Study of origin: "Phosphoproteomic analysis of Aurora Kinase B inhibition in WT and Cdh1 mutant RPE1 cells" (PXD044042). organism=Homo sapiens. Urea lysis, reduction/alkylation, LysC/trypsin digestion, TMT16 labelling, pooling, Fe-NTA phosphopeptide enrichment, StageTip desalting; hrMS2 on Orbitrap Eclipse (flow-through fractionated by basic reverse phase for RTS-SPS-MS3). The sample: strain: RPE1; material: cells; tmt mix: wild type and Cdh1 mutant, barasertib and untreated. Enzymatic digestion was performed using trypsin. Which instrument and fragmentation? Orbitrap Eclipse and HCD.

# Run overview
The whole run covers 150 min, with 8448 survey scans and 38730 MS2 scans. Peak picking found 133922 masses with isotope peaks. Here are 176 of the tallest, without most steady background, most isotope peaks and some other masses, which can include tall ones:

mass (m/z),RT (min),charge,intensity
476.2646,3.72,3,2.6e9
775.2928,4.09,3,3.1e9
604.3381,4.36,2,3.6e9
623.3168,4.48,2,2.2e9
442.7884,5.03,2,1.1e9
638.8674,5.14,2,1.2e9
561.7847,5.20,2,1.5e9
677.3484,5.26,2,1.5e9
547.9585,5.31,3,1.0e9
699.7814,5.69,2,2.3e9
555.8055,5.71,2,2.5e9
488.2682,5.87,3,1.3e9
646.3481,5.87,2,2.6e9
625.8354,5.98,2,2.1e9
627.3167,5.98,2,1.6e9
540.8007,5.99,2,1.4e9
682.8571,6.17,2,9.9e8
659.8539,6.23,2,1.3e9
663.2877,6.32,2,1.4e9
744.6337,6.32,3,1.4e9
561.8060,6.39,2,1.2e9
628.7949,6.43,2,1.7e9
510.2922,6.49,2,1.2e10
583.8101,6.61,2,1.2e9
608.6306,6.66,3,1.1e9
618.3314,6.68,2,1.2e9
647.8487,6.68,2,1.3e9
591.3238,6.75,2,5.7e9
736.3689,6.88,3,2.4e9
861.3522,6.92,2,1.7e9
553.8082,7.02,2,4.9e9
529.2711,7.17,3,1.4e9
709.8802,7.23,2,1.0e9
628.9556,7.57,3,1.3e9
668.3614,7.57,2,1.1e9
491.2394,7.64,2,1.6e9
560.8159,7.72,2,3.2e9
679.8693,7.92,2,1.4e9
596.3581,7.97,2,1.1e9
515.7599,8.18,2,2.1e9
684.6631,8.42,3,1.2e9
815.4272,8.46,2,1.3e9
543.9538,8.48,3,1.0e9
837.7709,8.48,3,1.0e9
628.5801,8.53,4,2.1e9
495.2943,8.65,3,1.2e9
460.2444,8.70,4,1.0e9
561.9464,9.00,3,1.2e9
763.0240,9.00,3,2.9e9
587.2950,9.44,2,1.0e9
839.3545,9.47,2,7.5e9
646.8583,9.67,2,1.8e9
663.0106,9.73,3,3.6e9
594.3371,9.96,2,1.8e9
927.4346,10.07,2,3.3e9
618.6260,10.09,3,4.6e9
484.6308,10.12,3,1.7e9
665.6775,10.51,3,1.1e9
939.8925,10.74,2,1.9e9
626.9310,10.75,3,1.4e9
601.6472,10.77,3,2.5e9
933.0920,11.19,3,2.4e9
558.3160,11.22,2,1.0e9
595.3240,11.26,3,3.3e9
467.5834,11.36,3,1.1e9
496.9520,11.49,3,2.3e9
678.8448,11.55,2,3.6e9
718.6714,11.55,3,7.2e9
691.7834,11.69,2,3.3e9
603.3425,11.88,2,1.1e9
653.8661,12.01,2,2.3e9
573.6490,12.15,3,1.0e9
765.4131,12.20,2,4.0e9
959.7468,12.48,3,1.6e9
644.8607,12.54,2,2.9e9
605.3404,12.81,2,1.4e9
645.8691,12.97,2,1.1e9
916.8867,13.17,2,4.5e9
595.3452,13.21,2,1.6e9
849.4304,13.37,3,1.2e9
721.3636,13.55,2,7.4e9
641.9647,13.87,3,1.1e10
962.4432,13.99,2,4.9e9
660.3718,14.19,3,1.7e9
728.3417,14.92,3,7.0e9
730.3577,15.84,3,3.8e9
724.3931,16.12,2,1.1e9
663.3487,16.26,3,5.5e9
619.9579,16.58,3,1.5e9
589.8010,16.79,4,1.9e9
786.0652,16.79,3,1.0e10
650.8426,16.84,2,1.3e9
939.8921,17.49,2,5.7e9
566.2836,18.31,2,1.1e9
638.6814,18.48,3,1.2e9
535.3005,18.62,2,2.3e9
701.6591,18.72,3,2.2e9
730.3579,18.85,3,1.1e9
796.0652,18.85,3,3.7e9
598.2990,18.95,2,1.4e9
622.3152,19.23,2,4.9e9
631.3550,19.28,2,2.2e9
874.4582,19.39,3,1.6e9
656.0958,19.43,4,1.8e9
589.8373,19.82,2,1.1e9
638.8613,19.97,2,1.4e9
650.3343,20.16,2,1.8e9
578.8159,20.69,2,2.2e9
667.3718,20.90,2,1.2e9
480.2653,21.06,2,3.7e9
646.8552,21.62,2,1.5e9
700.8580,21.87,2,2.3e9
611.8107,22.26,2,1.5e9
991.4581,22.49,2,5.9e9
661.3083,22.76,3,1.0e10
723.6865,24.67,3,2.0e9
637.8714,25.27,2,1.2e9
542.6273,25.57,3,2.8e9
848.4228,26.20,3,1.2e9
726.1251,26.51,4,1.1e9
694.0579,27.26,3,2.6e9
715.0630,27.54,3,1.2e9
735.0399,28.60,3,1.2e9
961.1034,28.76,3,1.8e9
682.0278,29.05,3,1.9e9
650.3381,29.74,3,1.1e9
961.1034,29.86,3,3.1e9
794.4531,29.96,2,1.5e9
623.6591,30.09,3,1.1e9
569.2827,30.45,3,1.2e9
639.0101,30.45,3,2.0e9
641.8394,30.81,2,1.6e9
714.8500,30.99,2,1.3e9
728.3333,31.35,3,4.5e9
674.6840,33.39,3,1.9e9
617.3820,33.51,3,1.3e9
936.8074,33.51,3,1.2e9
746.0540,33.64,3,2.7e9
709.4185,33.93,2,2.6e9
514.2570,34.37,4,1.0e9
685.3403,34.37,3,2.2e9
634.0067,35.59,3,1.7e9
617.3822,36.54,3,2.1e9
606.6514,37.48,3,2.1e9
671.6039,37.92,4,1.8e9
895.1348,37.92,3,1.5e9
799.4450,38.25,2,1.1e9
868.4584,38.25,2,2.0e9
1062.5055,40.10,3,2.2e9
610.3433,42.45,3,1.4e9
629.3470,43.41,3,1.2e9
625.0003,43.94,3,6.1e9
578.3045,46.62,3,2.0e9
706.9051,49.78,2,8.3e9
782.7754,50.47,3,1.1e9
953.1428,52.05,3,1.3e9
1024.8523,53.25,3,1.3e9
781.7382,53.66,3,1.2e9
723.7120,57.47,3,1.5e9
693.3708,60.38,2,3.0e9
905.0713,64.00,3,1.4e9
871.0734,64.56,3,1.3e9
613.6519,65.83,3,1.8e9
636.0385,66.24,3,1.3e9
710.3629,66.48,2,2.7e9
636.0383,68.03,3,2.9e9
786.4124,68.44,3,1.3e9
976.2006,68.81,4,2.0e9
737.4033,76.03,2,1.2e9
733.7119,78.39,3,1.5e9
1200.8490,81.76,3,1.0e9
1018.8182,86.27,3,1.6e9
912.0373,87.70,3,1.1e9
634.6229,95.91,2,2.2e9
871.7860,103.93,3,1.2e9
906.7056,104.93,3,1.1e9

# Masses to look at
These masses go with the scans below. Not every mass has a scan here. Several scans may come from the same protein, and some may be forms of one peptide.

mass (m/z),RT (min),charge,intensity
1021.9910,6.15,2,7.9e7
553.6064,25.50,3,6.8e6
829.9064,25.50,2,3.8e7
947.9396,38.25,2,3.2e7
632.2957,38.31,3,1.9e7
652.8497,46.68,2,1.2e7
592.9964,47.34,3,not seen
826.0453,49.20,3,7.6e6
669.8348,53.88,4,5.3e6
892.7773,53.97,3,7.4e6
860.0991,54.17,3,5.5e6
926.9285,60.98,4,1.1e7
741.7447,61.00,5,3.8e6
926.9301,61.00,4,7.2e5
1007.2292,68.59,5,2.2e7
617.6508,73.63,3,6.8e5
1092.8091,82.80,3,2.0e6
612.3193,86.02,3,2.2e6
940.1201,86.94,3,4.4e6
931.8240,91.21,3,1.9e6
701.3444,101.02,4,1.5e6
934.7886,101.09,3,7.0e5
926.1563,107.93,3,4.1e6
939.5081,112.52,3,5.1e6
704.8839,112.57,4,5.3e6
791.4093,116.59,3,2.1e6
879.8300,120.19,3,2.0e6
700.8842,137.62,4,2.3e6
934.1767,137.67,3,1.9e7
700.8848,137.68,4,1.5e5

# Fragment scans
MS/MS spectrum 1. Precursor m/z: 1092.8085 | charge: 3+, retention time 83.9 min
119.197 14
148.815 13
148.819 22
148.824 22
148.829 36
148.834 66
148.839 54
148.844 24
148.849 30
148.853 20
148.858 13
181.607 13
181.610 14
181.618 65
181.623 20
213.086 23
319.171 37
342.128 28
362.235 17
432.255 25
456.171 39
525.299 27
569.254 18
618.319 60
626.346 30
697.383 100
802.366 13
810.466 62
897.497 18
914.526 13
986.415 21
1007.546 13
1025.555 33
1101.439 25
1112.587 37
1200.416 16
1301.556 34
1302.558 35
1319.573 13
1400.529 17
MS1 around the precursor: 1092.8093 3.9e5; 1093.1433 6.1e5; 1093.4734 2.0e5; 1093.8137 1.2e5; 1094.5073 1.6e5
Possible sequences:
#1 [TMTpro]-GYTALSQSPDENLVSLDS[Phospho]DS[Phospho]DGELGSR - uncertain, 40%
#2 [TMTpro]-GYTALSQS[Phospho]PDENLVSLDSDS[Phospho]DGELGSR - outside chance, 25%
#3 [TMTpro]-GYTALSQSPDENLVS[Phospho]LDSDS[Phospho]DGELGSR - outside chance, 20%
The fragments leave the site open.
Interpreted peaks (best match): 319.17 -> y3 | 432.26 -> y4 | 618.32 -> y6 | 362.24 -> b1 | 525.30 -> b2 | 626.35 -> b3 | 697.38 -> b4 | 810.47 -> b5 | 897.50 -> b6 | 1025.56 -> b7 | 1112.59 -> b8 | 802.37 -> y8-H3PO4 | 1007.55 -> b7-H2O | 213.09 -> int. PD | 342.13 -> int. PDE | 456.17 -> int. PDEN | 569.25 -> int. PDENL

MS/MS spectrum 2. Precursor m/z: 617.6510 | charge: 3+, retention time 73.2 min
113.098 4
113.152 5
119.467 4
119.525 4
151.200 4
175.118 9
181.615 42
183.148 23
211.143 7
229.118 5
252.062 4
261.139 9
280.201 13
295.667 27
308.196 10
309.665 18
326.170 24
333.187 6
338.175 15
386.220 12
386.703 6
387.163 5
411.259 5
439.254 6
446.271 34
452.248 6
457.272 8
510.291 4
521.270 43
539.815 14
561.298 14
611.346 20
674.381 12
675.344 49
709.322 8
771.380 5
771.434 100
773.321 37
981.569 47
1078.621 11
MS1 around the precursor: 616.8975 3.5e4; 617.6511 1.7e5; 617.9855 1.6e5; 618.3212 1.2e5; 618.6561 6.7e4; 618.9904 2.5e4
Possible sequences:
#1 [TMTpro]-M[Oxidation]S[Phospho]PGPPIPLDIASR - secure, 99%
Interpreted peaks: 175.12 -> y1 | 333.19 -> y3 | 446.27 -> y4 | 561.30 -> y5 | 674.38 -> y6 | 771.43 -> y7 | 386.22 -> y7++ | 981.57 -> y9 | 1078.62 -> y10 | 539.82 -> y10++ | 452.25 -> b1 | 773.32 -> b4 | 521.27 -> b2-H3PO4 | 675.34 -> b4-H3PO4 | 709.32 -> b4-CH4SO | 183.15 -> int. PI-CO | 211.14 -> int. PI | 229.12 -> int. LD | 308.20 -> int. PPI | 326.17 -> int. PLD | 439.25 -> int. IPLD | 510.29 -> int. PLDIA

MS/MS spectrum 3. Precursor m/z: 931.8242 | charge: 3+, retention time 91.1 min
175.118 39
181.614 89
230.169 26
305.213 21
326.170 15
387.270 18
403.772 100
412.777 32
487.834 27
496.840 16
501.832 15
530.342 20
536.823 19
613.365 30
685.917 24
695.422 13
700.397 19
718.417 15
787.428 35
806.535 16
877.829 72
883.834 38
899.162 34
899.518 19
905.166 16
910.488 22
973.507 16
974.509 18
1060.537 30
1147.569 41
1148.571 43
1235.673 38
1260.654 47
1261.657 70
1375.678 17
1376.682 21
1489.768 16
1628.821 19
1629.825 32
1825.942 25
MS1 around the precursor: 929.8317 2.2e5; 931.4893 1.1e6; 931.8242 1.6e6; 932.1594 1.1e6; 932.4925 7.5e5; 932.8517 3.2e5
Possible sequences:
#1 [TMTpro]-K[TMTpro]S[Phospho]PVGM[Oxidation]LDLSSWSSPEVLR with an M+1 precursor - secure, 99%
Interpreted peaks: 175.12 -> y1 | 387.27 -> y3 | 613.37 -> y5 | 700.40 -> y6 | 787.43 -> y7 | 973.51 -> y8 | 1060.54 -> y9 | 1147.57 -> y10 | 1260.65 -> y11 | 1375.68 -> y12 | 1628.82 -> y15-CH4SO | 806.54 -> b2-H3PO4 | 403.77 -> b2-H3PO4++ | 501.83 -> b4-H3PO4++ | 530.34 -> b5-H3PO4++ | 326.17 -> int. PEV | 305.21 -> cleaved tag | 974.51 -> y8 isotope | 1148.57 -> y10 isotope | 1261.66 -> y11 isotope | 1376.68 -> y12 isotope | 1629.83 -> y15-CH4SO isotope

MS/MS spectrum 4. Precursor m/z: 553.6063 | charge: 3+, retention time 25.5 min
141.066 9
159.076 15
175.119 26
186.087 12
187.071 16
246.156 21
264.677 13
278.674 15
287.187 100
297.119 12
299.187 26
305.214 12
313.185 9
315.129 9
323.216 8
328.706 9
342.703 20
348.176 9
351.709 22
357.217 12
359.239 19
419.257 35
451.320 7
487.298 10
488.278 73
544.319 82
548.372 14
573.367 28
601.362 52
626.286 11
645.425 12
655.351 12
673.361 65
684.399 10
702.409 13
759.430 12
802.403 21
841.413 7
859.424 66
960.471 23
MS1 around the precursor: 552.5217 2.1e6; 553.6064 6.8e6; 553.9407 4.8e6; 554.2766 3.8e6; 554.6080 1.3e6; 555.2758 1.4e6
Possible sequences:
#1 [TMTpro]-NS[Phospho]LTGEEGQLAR - secure, 99%
Interpreted peaks: 175.12 -> y1 | 246.16 -> y2 | 359.24 -> y3 | 487.30 -> y4 | 544.32 -> y5 | 673.36 -> y6 | 802.40 -> y7 | 859.42 -> y8 | 960.47 -> y9 | 419.26 -> b1 | 655.35 -> y6-H2O | 841.41 -> y8-H2O | 488.28 -> b2-H3PO4 | 601.36 -> b3-H3PO4 | 702.41 -> b4-H3PO4 | 759.43 -> b5-H3PO4 | 141.07 -> int. TG-H2O | 159.08 -> int. TG | 186.09 -> int. GQ | 187.07 -> int. GE | 297.12 -> int. EGQ-H2O | 313.19 -> int. QLA | 315.13 -> int. EGQ | 305.21 -> cleaved tag

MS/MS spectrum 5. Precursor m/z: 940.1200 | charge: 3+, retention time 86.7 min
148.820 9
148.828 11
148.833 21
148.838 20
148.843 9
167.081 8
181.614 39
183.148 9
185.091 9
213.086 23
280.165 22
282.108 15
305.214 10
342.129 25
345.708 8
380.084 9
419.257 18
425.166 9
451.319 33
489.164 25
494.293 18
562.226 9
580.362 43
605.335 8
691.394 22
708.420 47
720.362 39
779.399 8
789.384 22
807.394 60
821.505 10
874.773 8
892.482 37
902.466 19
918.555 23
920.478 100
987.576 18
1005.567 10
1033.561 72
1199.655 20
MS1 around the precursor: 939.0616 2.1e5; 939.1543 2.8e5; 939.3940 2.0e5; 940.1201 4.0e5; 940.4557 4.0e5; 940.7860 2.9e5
Possible sequences:
#1 [TMTpro]-NWDSLIPDEM[Oxidation]PDS[Phospho]PIQEK[TMTpro] - secure, 99%
Interpreted peaks: 451.32 -> y1 | 580.36 -> y2 | 708.42 -> y3 | 821.51 -> y4 | 918.56 -> y5 | 419.26 -> b1 | 605.34 -> b2 | 720.36 -> b3 | 807.39 -> b4 | 920.48 -> b5 | 1033.56 -> b6 | 691.39 -> y3-NH3 | 345.71 -> y3-H2O++ | 987.58 -> y6-H3PO4 | 494.29 -> y6-H3PO4++ | 1199.66 -> y8-H3PO4 | 789.38 -> b4-H2O | 902.47 -> b5-H2O | 779.40 -> a4 | 892.48 -> a5 | 1005.57 -> a6 | 185.09 -> int. PD-CO | 213.09 -> int. PD | 342.13 -> int. PDE | 380.08 -> int. PDS[Phospho] | 489.16 -> int. PDEM[Oxidation] | 305.21 -> cleaved tag

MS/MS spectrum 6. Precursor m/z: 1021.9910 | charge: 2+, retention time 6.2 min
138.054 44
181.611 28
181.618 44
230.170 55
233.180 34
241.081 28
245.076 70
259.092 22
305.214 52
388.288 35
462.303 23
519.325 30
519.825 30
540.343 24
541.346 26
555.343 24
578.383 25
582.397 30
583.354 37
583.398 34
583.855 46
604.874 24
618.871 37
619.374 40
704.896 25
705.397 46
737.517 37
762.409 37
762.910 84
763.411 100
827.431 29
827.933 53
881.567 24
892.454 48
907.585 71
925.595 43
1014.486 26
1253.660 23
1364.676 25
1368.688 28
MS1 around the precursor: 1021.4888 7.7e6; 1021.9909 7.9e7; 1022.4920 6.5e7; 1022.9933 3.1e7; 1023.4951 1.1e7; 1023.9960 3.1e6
Possible sequences:
#1 [TMTpro]-K[TMTpro]GQGGAGAGDDEEED - uncertain, 60%
Interpreted peaks: 737.52 -> b1 | 245.08 -> y2-H2O | 305.21 -> cleaved tag

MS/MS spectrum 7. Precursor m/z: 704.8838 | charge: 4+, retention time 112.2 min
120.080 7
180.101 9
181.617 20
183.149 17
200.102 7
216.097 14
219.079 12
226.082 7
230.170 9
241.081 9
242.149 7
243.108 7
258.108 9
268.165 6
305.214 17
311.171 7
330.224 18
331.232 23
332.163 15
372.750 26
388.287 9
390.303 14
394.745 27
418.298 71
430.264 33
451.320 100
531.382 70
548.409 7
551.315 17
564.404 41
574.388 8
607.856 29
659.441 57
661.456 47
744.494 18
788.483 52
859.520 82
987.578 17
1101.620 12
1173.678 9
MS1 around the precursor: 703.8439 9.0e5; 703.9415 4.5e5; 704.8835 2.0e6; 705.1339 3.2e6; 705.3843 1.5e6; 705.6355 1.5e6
Possible sequences:
#1 [TMTpro]-ILQEAQNLM[Oxidation]ALTNVDT[Phospho]PLK[TMTpro] - secure, 99%
Interpreted peaks: 451.32 -> y1 | 564.40 -> y2 | 661.46 -> y3 | 331.23 -> y3++ | 418.30 -> b1 | 531.38 -> b2 | 659.44 -> b3 | 788.48 -> b4 | 859.52 -> b5 | 987.58 -> b6 | 1101.62 -> b7 | 744.49 -> y4-H3PO4 | 372.75 -> y4-H3PO4++ | 430.26 -> y5-H3PO4++ | 1173.68 -> y8-H3PO4 | 390.30 -> a1 | 200.10 -> int. AQ | 216.10 -> int. TN | 219.08 -> int. M[Oxidation]A | 242.15 -> int. LQ | 243.11 -> int. QN | 258.11 -> int. QE | 332.16 -> int. LM[Oxidation]A | 305.21 -> cleaved tag

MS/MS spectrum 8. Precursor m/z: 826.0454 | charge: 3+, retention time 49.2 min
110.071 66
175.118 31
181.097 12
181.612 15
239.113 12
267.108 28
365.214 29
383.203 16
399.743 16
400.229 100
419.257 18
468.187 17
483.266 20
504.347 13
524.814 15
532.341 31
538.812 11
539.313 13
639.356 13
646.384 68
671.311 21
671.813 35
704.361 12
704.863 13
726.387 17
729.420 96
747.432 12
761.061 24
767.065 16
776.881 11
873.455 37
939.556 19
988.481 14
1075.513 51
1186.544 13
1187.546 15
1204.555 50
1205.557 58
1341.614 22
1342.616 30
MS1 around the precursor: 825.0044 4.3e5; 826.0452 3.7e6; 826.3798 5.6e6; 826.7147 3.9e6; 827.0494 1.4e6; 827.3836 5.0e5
Possible sequences:
#1 [TMTpro]-GGLNT[Phospho]PLHESDFSGVT[Phospho]PQR - secure, 99%
Interpreted peaks: 175.12 -> y1 | 400.23 -> y3 | 419.26 -> b2 | 532.34 -> b3 | 646.38 -> b4 | 383.20 -> y3-NH3 | 483.27 -> y4-H3PO4 | 639.36 -> y6-H3PO4 | 726.39 -> y7-H3PO4 | 873.46 -> y8-H3PO4 | 988.48 -> y9-H3PO4 | 1075.51 -> y10-H3PO4 | 1204.56 -> y11-H3PO4 | 1341.61 -> y12-H3PO4 | 671.31 -> y12-H3PO4++ | 729.42 -> b5-H3PO4 | 939.56 -> b7-H3PO4 | 538.81 -> b8-H3PO4++ | 704.36 -> b11-H3PO4++ | 504.35 -> a3 | 239.11 -> int. HE-CO | 267.11 -> int. HE | 110.07 -> immonium H | 539.31 -> b8-H3PO4++ isotope | 704.86 -> b11-H3PO4++ isotope | 1205.56 -> y11-H3PO4 isotope | 1342.62 -> y12-H3PO4 isotope

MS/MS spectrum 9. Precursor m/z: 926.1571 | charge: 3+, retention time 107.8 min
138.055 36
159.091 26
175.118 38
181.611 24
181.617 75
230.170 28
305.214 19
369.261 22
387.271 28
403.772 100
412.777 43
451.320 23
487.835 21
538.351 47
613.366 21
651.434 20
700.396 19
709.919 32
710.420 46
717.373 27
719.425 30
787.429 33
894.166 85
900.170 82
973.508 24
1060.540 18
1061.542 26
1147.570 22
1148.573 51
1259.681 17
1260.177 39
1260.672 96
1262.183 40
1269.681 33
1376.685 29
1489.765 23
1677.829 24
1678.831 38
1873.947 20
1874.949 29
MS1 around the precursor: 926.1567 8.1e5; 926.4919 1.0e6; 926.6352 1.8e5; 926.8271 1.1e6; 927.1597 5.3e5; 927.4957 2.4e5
Possible sequences:
#1 [TMTpro]-K[TMTpro]S[Phospho]PVGMLDLSSWSSPEVLR - secure, 99%
Interpreted peaks: 175.12 -> y1 | 387.27 -> y3 | 613.37 -> y5 | 700.40 -> y6 | 787.43 -> y7 | 973.51 -> y8 | 1060.54 -> y9 | 1147.57 -> y10 | 369.26 -> b1++ | 403.77 -> b2-H3PO4++ | 709.92 -> b8-H3PO4++ | 159.09 -> immonium W | 305.21 -> cleaved tag | 710.42 -> b8-H3PO4++ isotope

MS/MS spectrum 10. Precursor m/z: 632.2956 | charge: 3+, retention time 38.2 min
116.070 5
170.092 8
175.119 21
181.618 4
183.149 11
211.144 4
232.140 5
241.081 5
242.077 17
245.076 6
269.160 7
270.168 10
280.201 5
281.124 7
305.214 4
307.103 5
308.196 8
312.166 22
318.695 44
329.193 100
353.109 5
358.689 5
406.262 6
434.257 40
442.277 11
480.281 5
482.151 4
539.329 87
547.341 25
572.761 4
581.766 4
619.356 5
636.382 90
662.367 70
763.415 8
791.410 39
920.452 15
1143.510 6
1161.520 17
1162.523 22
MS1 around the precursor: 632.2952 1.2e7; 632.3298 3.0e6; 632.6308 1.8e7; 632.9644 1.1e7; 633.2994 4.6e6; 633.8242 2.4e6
Possible sequences:
#1 [TMTpro]-ELDEEGS[Phospho]DPPLPGR - secure, 99%
Interpreted peaks: 175.12 -> y1 | 232.14 -> y2 | 329.19 -> y3 | 442.28 -> y4 | 539.33 -> y5 | 270.17 -> y5++ | 636.38 -> y6 | 318.70 -> y6++ | 434.26 -> b1 | 547.34 -> b2 | 662.37 -> b3 | 791.41 -> b4 | 920.45 -> b5 | 312.17 -> y3-NH3 | 619.36 -> y6-NH3 | 1161.52 -> b8-H3PO4 | 406.26 -> a1 | 763.42 -> a4 | 183.15 -> int. PL-CO | 211.14 -> int. PL | 245.08 -> int. DE | 308.20 -> int. PPL | 305.21 -> cleaved tag | 1162.52 -> b8-H3PO4 isotope

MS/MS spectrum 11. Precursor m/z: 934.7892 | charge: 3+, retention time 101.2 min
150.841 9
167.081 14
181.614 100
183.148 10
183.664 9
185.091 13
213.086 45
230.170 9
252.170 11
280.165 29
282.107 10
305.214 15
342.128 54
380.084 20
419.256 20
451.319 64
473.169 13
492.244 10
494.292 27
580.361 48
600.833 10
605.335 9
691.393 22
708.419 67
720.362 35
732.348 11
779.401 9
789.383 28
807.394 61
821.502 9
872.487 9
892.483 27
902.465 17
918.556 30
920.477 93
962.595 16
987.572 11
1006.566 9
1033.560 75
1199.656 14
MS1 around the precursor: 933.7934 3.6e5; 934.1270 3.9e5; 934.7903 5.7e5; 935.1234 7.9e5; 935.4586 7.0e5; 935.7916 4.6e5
Compared with scan 5, this peptide measures about 15.99 Da lighter. The peaks in common include scan 5's b4, b5, b6, y1, y2, y3, y4 and y5.
Possible sequences:
#1 [TMTpro]-NWDSLIPDEMPDS[Phospho]PIQEK[TMTpro] - secure, 99%
Interpreted peaks: 451.32 -> y1 | 580.36 -> y2 | 708.42 -> y3 | 821.50 -> y4 | 918.56 -> y5 | 419.26 -> b1 | 605.34 -> b2 | 720.36 -> b3 | 807.39 -> b4 | 920.48 -> b5 | 1033.56 -> b6 | 691.39 -> y3-NH3 | 987.57 -> y6-H3PO4 | 494.29 -> y6-H3PO4++ | 1199.66 -> y8-H3PO4 | 789.38 -> b4-H2O | 902.47 -> b5-H2O | 779.40 -> a4 | 892.48 -> a5 | 185.09 -> int. PD-CO | 213.09 -> int. PD | 342.13 -> int. PDE | 380.08 -> int. PDS[Phospho] | 473.17 -> int. PDEM | 305.21 -> cleaved tag

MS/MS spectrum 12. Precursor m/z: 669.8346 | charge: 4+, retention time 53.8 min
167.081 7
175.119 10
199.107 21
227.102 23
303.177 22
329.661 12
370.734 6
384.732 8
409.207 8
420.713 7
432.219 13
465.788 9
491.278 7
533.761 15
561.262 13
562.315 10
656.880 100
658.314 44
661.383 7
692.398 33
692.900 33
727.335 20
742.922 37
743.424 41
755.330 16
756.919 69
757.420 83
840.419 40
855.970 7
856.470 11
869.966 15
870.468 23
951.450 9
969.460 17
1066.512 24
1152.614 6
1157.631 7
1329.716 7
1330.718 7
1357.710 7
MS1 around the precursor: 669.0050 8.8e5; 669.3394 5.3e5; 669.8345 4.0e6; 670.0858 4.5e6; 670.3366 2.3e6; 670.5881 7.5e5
Possible sequences:
#1 [TMTpro]-GEAVLRPGLDAEPELS[Phospho]PEEQR - secure, 99%
Interpreted peaks: 175.12 -> y1 | 303.18 -> y2 | 432.22 -> y3 | 561.26 -> y4 | 658.31 -> y5 | 329.66 -> y5++ | 491.28 -> b2 | 562.32 -> b3 | 661.38 -> b4 | 465.79 -> b6++ | 656.88 -> b10++ | 692.40 -> b11++ | 756.92 -> b12++ | 869.97 -> b14++ | 727.34 -> y6-H3PO4 | 840.42 -> y7-H3PO4 | 420.71 -> y7-H3PO4++ | 969.46 -> y8-H3PO4 | 1066.51 -> y9-H3PO4 | 533.76 -> y9-H3PO4++ | 199.11 -> int. EP-CO | 227.10 -> int. EP | 692.90 -> b11++ isotope | 757.42 -> b12++ isotope | 870.47 -> b14++ isotope

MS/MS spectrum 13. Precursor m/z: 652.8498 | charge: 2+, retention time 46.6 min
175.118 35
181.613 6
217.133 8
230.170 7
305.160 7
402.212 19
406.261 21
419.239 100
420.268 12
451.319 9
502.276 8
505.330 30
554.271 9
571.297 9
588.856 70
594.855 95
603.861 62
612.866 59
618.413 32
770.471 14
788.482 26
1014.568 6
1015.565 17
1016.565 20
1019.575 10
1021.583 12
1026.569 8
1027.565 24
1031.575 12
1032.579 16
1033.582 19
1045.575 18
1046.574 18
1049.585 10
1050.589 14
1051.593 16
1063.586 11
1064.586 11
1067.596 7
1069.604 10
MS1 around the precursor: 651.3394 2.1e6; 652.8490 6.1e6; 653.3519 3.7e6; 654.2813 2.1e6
Possible sequences:
#1 [TMTpro]-TVLST[Phospho]PFR - probable, 95%
Interpreted peaks: 175.12 -> y1 | 419.24 -> y3 | 406.26 -> b1 | 505.33 -> b2 | 618.41 -> b3 | 305.16 -> y2-NH3 | 402.21 -> y3-NH3 | 502.28 -> y4-H3PO4 | 788.48 -> b5-H3PO4 | 603.86 -> p-H3PO4++

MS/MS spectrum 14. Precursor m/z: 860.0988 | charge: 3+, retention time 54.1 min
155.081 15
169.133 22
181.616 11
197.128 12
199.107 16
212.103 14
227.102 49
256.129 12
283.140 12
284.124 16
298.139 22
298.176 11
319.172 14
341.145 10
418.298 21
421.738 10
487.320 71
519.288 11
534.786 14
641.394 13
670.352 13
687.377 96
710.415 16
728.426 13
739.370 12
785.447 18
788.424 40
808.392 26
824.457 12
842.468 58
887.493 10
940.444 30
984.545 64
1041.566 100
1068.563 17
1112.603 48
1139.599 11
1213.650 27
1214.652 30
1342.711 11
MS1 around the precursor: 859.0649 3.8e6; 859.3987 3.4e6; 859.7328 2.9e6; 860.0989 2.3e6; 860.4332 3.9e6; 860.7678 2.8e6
Possible sequences:
#1 [TMTpro]-LS[Phospho]PGSGGPEAQTAGPVTPASISGR - secure, 99%
Interpreted peaks: 319.17 -> y3 | 519.29 -> y5 | 687.38 -> y7 | 788.42 -> y8 | 887.49 -> y9 | 984.55 -> y10 | 1041.57 -> y11 | 1112.60 -> y12 | 1213.65 -> y13 | 418.30 -> b1 | 739.37 -> b4 | 940.44 -> b7 | 670.35 -> y7-NH3 | 487.32 -> b2-H3PO4 | 641.39 -> b4-H3PO4 | 728.43 -> b5-H3PO4 | 808.39 -> b5-H2O | 785.45 -> b6-H3PO4 | 842.47 -> b7-H3PO4 | 1068.56 -> b9-H3PO4 | 1139.60 -> b10-H3PO4 | 155.08 -> int. PG | 169.13 -> int. PV-CO | 197.13 -> int. PV | 199.11 -> int. TP | 212.10 -> int. GGP | 227.10 -> int. PE | 256.13 -> int. PAS | 284.12 -> int. GPE | 298.14 -> int. PEA | 298.18 -> int. PVT | 341.15 -> int. GGPE | 1214.65 -> y13 isotope

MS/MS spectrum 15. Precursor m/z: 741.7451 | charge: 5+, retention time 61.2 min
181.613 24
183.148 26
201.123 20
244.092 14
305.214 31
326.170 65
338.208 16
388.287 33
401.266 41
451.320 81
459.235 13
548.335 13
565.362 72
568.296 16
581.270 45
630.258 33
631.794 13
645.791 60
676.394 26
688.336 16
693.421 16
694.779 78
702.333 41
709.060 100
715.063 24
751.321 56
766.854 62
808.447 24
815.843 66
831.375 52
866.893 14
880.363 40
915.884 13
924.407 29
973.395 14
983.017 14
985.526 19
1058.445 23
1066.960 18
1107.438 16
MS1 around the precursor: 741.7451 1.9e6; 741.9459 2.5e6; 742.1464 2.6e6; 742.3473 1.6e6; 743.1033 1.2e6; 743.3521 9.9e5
Possible sequences:
#1 [TMTpro]-EREES[Phospho]EDELEEAN[Deamidated]GNNPIDIEVDQNK[TMTpro] - probable, 85%
Interpreted peaks: 451.32 -> y1 | 565.36 -> y2 | 693.42 -> y3 | 808.45 -> y4 | 630.26 -> b7++ | 694.78 -> b8++ | 751.32 -> b9++ | 815.84 -> b10++ | 880.36 -> b11++ | 915.88 -> b12++ | 973.40 -> b13++ | 548.34 -> y2-NH3 | 676.39 -> y3-NH3 | 459.24 -> b5-H3PO4++ | 581.27 -> b7-H3PO4++ | 645.79 -> b8-H3PO4++ | 702.33 -> b9-H3PO4++ | 766.85 -> b10-H3PO4++ | 831.38 -> b11-H3PO4++ | 866.89 -> b12-H3PO4++ | 924.41 -> b13-H3PO4++ | 1066.96 -> b16-H3PO4++ | 1107.44 -> b16-NH3++ | 244.09 -> int. DQ | 326.17 -> int. PID | 568.30 -> int. PIDIE | 305.21 -> cleaved tag

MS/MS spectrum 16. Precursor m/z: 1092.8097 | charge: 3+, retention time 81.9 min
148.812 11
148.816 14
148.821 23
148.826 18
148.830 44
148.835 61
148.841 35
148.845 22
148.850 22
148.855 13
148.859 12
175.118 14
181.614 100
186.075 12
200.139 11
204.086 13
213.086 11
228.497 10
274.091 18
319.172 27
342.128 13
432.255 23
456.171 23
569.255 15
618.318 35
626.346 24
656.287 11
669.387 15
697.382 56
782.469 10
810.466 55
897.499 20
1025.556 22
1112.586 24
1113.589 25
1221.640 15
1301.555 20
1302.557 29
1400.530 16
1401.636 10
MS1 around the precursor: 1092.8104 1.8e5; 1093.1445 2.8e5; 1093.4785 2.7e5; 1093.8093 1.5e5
Possible sequences:
#1 [TMTpro]-GYTALSQSPDENLVSLDS[Phospho]DS[Phospho]DGELGSR - outside chance, 30%
#2 [TMTpro]-GYTALSQSPDENLVS[Phospho]LDS[Phospho]DSDGELGSR - outside chance, 30%
#3 [TMTpro]-GYTALSQSPDENLVS[Phospho]LDSDS[Phospho]DGELGSR - outside chance, 15%
#4 [TMTpro]-GYTALSQS[Phospho]PDENLVSLDS[Phospho]DSDGELGSR - outside chance, 5%
The fragments leave the site open.
Interpreted peaks (best match): 175.12 -> y1 | 319.17 -> y3 | 432.26 -> y4 | 618.32 -> y6 | 626.35 -> b3 | 697.38 -> b4 | 810.47 -> b5 | 897.50 -> b6 | 1025.56 -> b7 | 1112.59 -> b8 | 669.39 -> a4 | 782.47 -> a5 | 342.13 -> int. PDE | 456.17 -> int. PDEN | 569.26 -> int. PDENL | 1113.59 -> b8 isotope

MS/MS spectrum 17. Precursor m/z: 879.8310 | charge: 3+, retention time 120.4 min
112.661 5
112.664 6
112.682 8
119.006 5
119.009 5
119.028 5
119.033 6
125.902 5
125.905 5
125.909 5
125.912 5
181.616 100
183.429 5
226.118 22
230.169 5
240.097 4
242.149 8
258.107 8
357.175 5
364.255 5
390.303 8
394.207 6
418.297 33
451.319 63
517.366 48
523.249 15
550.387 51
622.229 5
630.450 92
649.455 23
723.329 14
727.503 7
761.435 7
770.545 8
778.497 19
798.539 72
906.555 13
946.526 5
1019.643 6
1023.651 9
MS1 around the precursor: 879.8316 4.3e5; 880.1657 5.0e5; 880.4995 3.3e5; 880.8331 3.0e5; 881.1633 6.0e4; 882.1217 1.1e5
Possible sequences:
#1 [TMTpro]-LVLPAPQIS[Phospho]DAELQEVVK[TMTpro] - secure, 99%
Interpreted peaks: 451.32 -> y1 | 550.39 -> y2 | 649.46 -> y3 | 778.50 -> y4 | 906.56 -> y5 | 1019.64 -> y6 | 418.30 -> b1 | 517.37 -> b2 | 630.45 -> b3 | 727.50 -> b4 | 798.54 -> b5 | 1023.65 -> b7 | 390.30 -> a1 | 770.55 -> a5 | 226.12 -> int. PQ | 240.10 -> int. QE-H2O | 242.15 -> int. QI | 258.11 -> int. QE | 357.18 -> int. QEV | 394.21 -> int. PAPQ

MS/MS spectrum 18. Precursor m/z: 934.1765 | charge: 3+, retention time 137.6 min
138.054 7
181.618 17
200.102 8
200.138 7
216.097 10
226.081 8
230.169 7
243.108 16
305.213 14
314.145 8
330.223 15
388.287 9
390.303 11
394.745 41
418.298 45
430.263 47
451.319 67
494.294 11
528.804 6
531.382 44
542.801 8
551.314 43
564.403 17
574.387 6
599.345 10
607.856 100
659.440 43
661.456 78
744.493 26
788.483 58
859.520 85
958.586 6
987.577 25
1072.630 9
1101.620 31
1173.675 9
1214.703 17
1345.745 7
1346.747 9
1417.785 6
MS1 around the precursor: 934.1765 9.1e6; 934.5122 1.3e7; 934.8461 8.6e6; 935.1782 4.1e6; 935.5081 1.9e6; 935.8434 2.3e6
Relative to scan 7, this peptide measures about 16.00 Da lighter. Shared peaks include that scan's b3, b4, b5, b6, b7, y1, y2 and y3.
Possible sequences:
#1 [TMTpro]-ILQEAQNLMALTNVDT[Phospho]PLK[TMTpro] - secure, 99%
Interpreted peaks: 451.32 -> y1 | 564.40 -> y2 | 661.46 -> y3 | 418.30 -> b1 | 531.38 -> b2 | 659.44 -> b3 | 788.48 -> b4 | 859.52 -> b5 | 987.58 -> b6 | 1101.62 -> b7 | 1214.70 -> b8 | 1345.75 -> b9 | 744.49 -> y4-H3PO4 | 430.26 -> y5-H3PO4++ | 958.59 -> y6-H3PO4 | 1072.63 -> y7-H3PO4 | 1173.68 -> y8-H3PO4 | 390.30 -> a1 | 200.10 -> int. AQ | 216.10 -> int. TN | 243.11 -> int. QN | 314.15 -> int. AQN | 305.21 -> cleaved tag | 1346.75 -> b9 isotope

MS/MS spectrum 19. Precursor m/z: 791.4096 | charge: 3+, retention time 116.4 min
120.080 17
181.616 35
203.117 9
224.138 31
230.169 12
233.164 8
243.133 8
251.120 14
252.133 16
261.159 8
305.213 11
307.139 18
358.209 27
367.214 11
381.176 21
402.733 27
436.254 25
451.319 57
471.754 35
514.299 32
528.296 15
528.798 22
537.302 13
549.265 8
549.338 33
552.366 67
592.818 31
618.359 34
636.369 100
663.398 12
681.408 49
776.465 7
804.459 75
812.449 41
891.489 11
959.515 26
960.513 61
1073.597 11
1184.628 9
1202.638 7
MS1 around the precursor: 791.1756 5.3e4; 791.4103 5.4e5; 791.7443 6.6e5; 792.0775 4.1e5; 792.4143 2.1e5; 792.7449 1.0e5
Possible sequences:
#1 [TMTpro]-MLSPASS[Phospho]LELFMETK[TMTpro] - secure, 98%
Interpreted peaks: 451.32 -> y1 | 552.37 -> y2 | 681.41 -> y3 | 812.45 -> y4 | 959.52 -> y5 | 436.25 -> b1 | 549.34 -> b2 | 636.37 -> b3 | 804.46 -> b5 | 891.49 -> b6 | 663.40 -> y3-H2O | 592.82 -> y7-NH3++ | 618.36 -> b3-H2O | 960.51 -> b7-H3PO4 | 1073.60 -> b8-H3PO4 | 1202.64 -> b9-H3PO4 | 776.47 -> a5 | 233.16 -> int. LF-CO | 243.13 -> int. LE | 261.16 -> int. LF | 120.08 -> immonium F | 305.21 -> cleaved tag

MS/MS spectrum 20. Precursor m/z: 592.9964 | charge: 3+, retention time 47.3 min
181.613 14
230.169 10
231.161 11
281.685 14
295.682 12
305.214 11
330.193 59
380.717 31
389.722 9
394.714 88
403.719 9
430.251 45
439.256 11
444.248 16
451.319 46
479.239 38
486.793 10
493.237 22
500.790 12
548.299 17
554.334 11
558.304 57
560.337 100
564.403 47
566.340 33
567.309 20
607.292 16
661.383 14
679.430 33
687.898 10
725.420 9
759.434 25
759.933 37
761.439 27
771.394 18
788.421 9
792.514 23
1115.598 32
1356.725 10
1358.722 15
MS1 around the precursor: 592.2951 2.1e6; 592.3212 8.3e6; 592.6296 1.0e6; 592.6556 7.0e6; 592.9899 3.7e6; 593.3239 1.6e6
Possible sequences:
#1 [TMTpro]-RES[Phospho]EVLDLK[TMTpro] - secure, 99%
Interpreted peaks: 451.32 -> y1 | 564.40 -> y2 | 679.43 -> y3 | 792.51 -> y4 | 231.16 -> b1++ | 295.68 -> b2++ | 493.24 -> b5++ | 607.29 -> b7++ | 330.19 -> b3-H3PO4++ | 788.42 -> b4-H3PO4 | 394.71 -> b4-H3PO4++ | 444.25 -> b5-H3PO4++ | 500.79 -> b6-H3PO4++ | 1115.60 -> b7-H3PO4 | 558.30 -> b7-H3PO4++ | 560.34 -> p-H3PO4+++ | 305.21 -> cleaved tag

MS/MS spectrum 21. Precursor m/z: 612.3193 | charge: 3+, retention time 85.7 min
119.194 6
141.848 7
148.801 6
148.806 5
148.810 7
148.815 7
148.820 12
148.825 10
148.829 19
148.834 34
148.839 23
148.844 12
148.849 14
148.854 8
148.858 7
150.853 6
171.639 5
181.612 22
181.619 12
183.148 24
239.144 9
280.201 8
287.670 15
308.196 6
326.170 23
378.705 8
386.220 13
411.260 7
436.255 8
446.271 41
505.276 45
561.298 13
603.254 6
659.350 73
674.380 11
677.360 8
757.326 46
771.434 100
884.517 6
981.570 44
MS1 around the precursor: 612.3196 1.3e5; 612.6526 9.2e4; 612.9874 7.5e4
Relative to scan 2, this peptide measures about 16.00 Da lighter. The peaks in common include scan 2's y4, y5, y6, y7, y7++ and y9. Moved by the same mass: scan 2's b1 to 436.26, b4 to 757.33.
Possible sequences:
#1 [TMTpro]-MS[Phospho]PGPPIPLDIASR - secure, 99%
Interpreted peaks: 446.27 -> y4 | 561.30 -> y5 | 674.38 -> y6 | 771.43 -> y7 | 386.22 -> y7++ | 884.52 -> y8 | 981.57 -> y9 | 436.26 -> b1 | 603.25 -> b2 | 757.33 -> b4 | 505.28 -> b2-H3PO4 | 659.35 -> b4-H3PO4 | 308.20 -> int. PPI | 326.17 -> int. PLD

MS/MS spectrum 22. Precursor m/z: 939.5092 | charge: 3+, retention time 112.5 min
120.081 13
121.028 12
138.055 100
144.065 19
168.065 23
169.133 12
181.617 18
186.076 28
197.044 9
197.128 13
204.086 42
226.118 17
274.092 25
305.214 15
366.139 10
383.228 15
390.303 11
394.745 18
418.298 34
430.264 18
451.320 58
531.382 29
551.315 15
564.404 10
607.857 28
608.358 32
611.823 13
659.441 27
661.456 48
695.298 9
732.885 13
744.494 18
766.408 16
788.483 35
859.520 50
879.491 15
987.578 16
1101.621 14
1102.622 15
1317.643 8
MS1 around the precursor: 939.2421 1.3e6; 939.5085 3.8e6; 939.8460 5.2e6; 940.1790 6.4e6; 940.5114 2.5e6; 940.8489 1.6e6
The same neutral mass as scan 7, in a different charge state and at about the same time. The peaks in common include scan 7's b3, b4, b5, b6, b7, y1, y2 and y3.
Possible sequences:
#1 [TMTpro]-ILQEAQNLM[Oxidation]ALTNVDT[Phospho]PLK[TMTpro] - secure, 98%
Interpreted peaks: 451.32 -> y1 | 564.40 -> y2 | 661.46 -> y3 | 418.30 -> b1 | 531.38 -> b2 | 659.44 -> b3 | 788.48 -> b4 | 859.52 -> b5 | 987.58 -> b6 | 1101.62 -> b7 | 744.49 -> y4-H3PO4 | 430.26 -> y5-H3PO4++ | 390.30 -> a1 | 305.21 -> cleaved tag | 1102.62 -> b7 isotope

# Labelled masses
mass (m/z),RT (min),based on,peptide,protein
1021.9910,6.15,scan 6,[TMTpro]-K[TMTpro]GQGGAGAGDDEEED (uncertain),"RPS9, if the peptide is right"
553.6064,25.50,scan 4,[TMTpro]-NS[Phospho]LTGEEGQLAR,SGPP1
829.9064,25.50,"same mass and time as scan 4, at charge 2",[TMTpro]-NS[Phospho]LTGEEGQLAR,SGPP1
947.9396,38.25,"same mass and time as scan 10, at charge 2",[TMTpro]-ELDEEGS[Phospho]DPPLPGR,CHLSN
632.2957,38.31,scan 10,[TMTpro]-ELDEEGS[Phospho]DPPLPGR,CHLSN
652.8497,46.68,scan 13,[TMTpro]-TVLST[Phospho]PFR,CDC5L
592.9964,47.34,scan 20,[TMTpro]-RES[Phospho]EVLDLK[TMTpro],PCNT
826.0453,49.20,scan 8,[TMTpro]-GGLNT[Phospho]PLHESDFSGVT[Phospho]PQR,CDC5L
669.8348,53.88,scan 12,[TMTpro]-GEAVLRPGLDAEPELS[Phospho]PEEQR,CHLSN
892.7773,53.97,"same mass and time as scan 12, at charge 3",[TMTpro]-GEAVLRPGLDAEPELS[Phospho]PEEQR,CHLSN
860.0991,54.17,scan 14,[TMTpro]-LS[Phospho]PGSGGPEAQTAGPVTPASISGR,PCNT
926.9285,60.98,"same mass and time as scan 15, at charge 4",[TMTpro]-EREES[Phospho]EDELEEAN[Deamidated]GNNPIDIEVDQNK[TMTpro],RCOR1
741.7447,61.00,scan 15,[TMTpro]-EREES[Phospho]EDELEEAN[Deamidated]GNNPIDIEVDQNK[TMTpro],RCOR1
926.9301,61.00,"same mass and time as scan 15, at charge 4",[TMTpro]-EREES[Phospho]EDELEEAN[Deamidated]GNNPIDIEVDQNK[TMTpro],RCOR1
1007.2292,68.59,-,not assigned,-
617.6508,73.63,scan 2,[TMTpro]-M[Oxidation]S[Phospho]PGPPIPLDIASR,HIVEP2
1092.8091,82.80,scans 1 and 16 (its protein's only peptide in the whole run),[TMTpro]-GYTALSQSPDENLVSLDS[Phospho]DS[Phospho]DGELGSR (site uncertain),FAM219B (rests on one peptide)
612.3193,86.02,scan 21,[TMTpro]-MS[Phospho]PGPPIPLDIASR,HIVEP2
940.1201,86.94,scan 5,[TMTpro]-NWDSLIPDEM[Oxidation]PDS[Phospho]PIQEK[TMTpro],PCNT
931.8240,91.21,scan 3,[TMTpro]-K[TMTpro]S[Phospho]PVGM[Oxidation]LDLSSWSSPEVLR with an M+1 precursor,PCNT
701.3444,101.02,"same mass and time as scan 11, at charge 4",[TMTpro]-NWDSLIPDEMPDS[Phospho]PIQEK[TMTpro],PCNT
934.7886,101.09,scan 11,[TMTpro]-NWDSLIPDEMPDS[Phospho]PIQEK[TMTpro],PCNT
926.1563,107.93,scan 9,[TMTpro]-K[TMTpro]S[Phospho]PVGMLDLSSWSSPEVLR,PCNT
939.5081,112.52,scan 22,[TMTpro]-ILQEAQNLM[Oxidation]ALTNVDT[Phospho]PLK[TMTpro],CDC5L
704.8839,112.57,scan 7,[TMTpro]-ILQEAQNLM[Oxidation]ALTNVDT[Phospho]PLK[TMTpro],CDC5L
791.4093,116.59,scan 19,[TMTpro]-MLSPASS[Phospho]LELFMETK[TMTpro],HIVEP2
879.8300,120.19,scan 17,[TMTpro]-LVLPAPQIS[Phospho]DAELQEVVK[TMTpro],CDC5L
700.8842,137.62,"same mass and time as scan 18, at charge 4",[TMTpro]-ILQEAQNLMALTNVDT[Phospho]PLK[TMTpro],CDC5L
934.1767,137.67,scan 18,[TMTpro]-ILQEAQNLMALTNVDT[Phospho]PLK[TMTpro],CDC5L
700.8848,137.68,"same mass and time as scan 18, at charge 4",[TMTpro]-ILQEAQNLMALTNVDT[Phospho]PLK[TMTpro],CDC5L

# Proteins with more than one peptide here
- Scans 2, 19 and 21: 2 peptides of Transcription factor HIVEP2 (HIVEP2, P31629). These scans cover residues 295-308 and 1441-1455 of its 2446 residues.
- Scans 3, 5, 9, 11, 14 and 20: 4 peptides of Pericentrin (PCNT, O95613). These scans cover residues 1651-1659, 2165-2182, 2213-2231 and 2351-2374 of its 3336 residues.
- Scans 7, 8, 13, 17, 18 and 22: 4 peptides of Cell division cycle 5-like protein (CDC5L, Q99459). These scans cover residues 295-312, 362-399 and 407-414 of its 802 residues.
- Scans 10 and 12: 2 peptides of Protein cholesin (CHLSN, Q9BRJ6). These scans cover residues 44-64 and 169-182 of its 194 residues.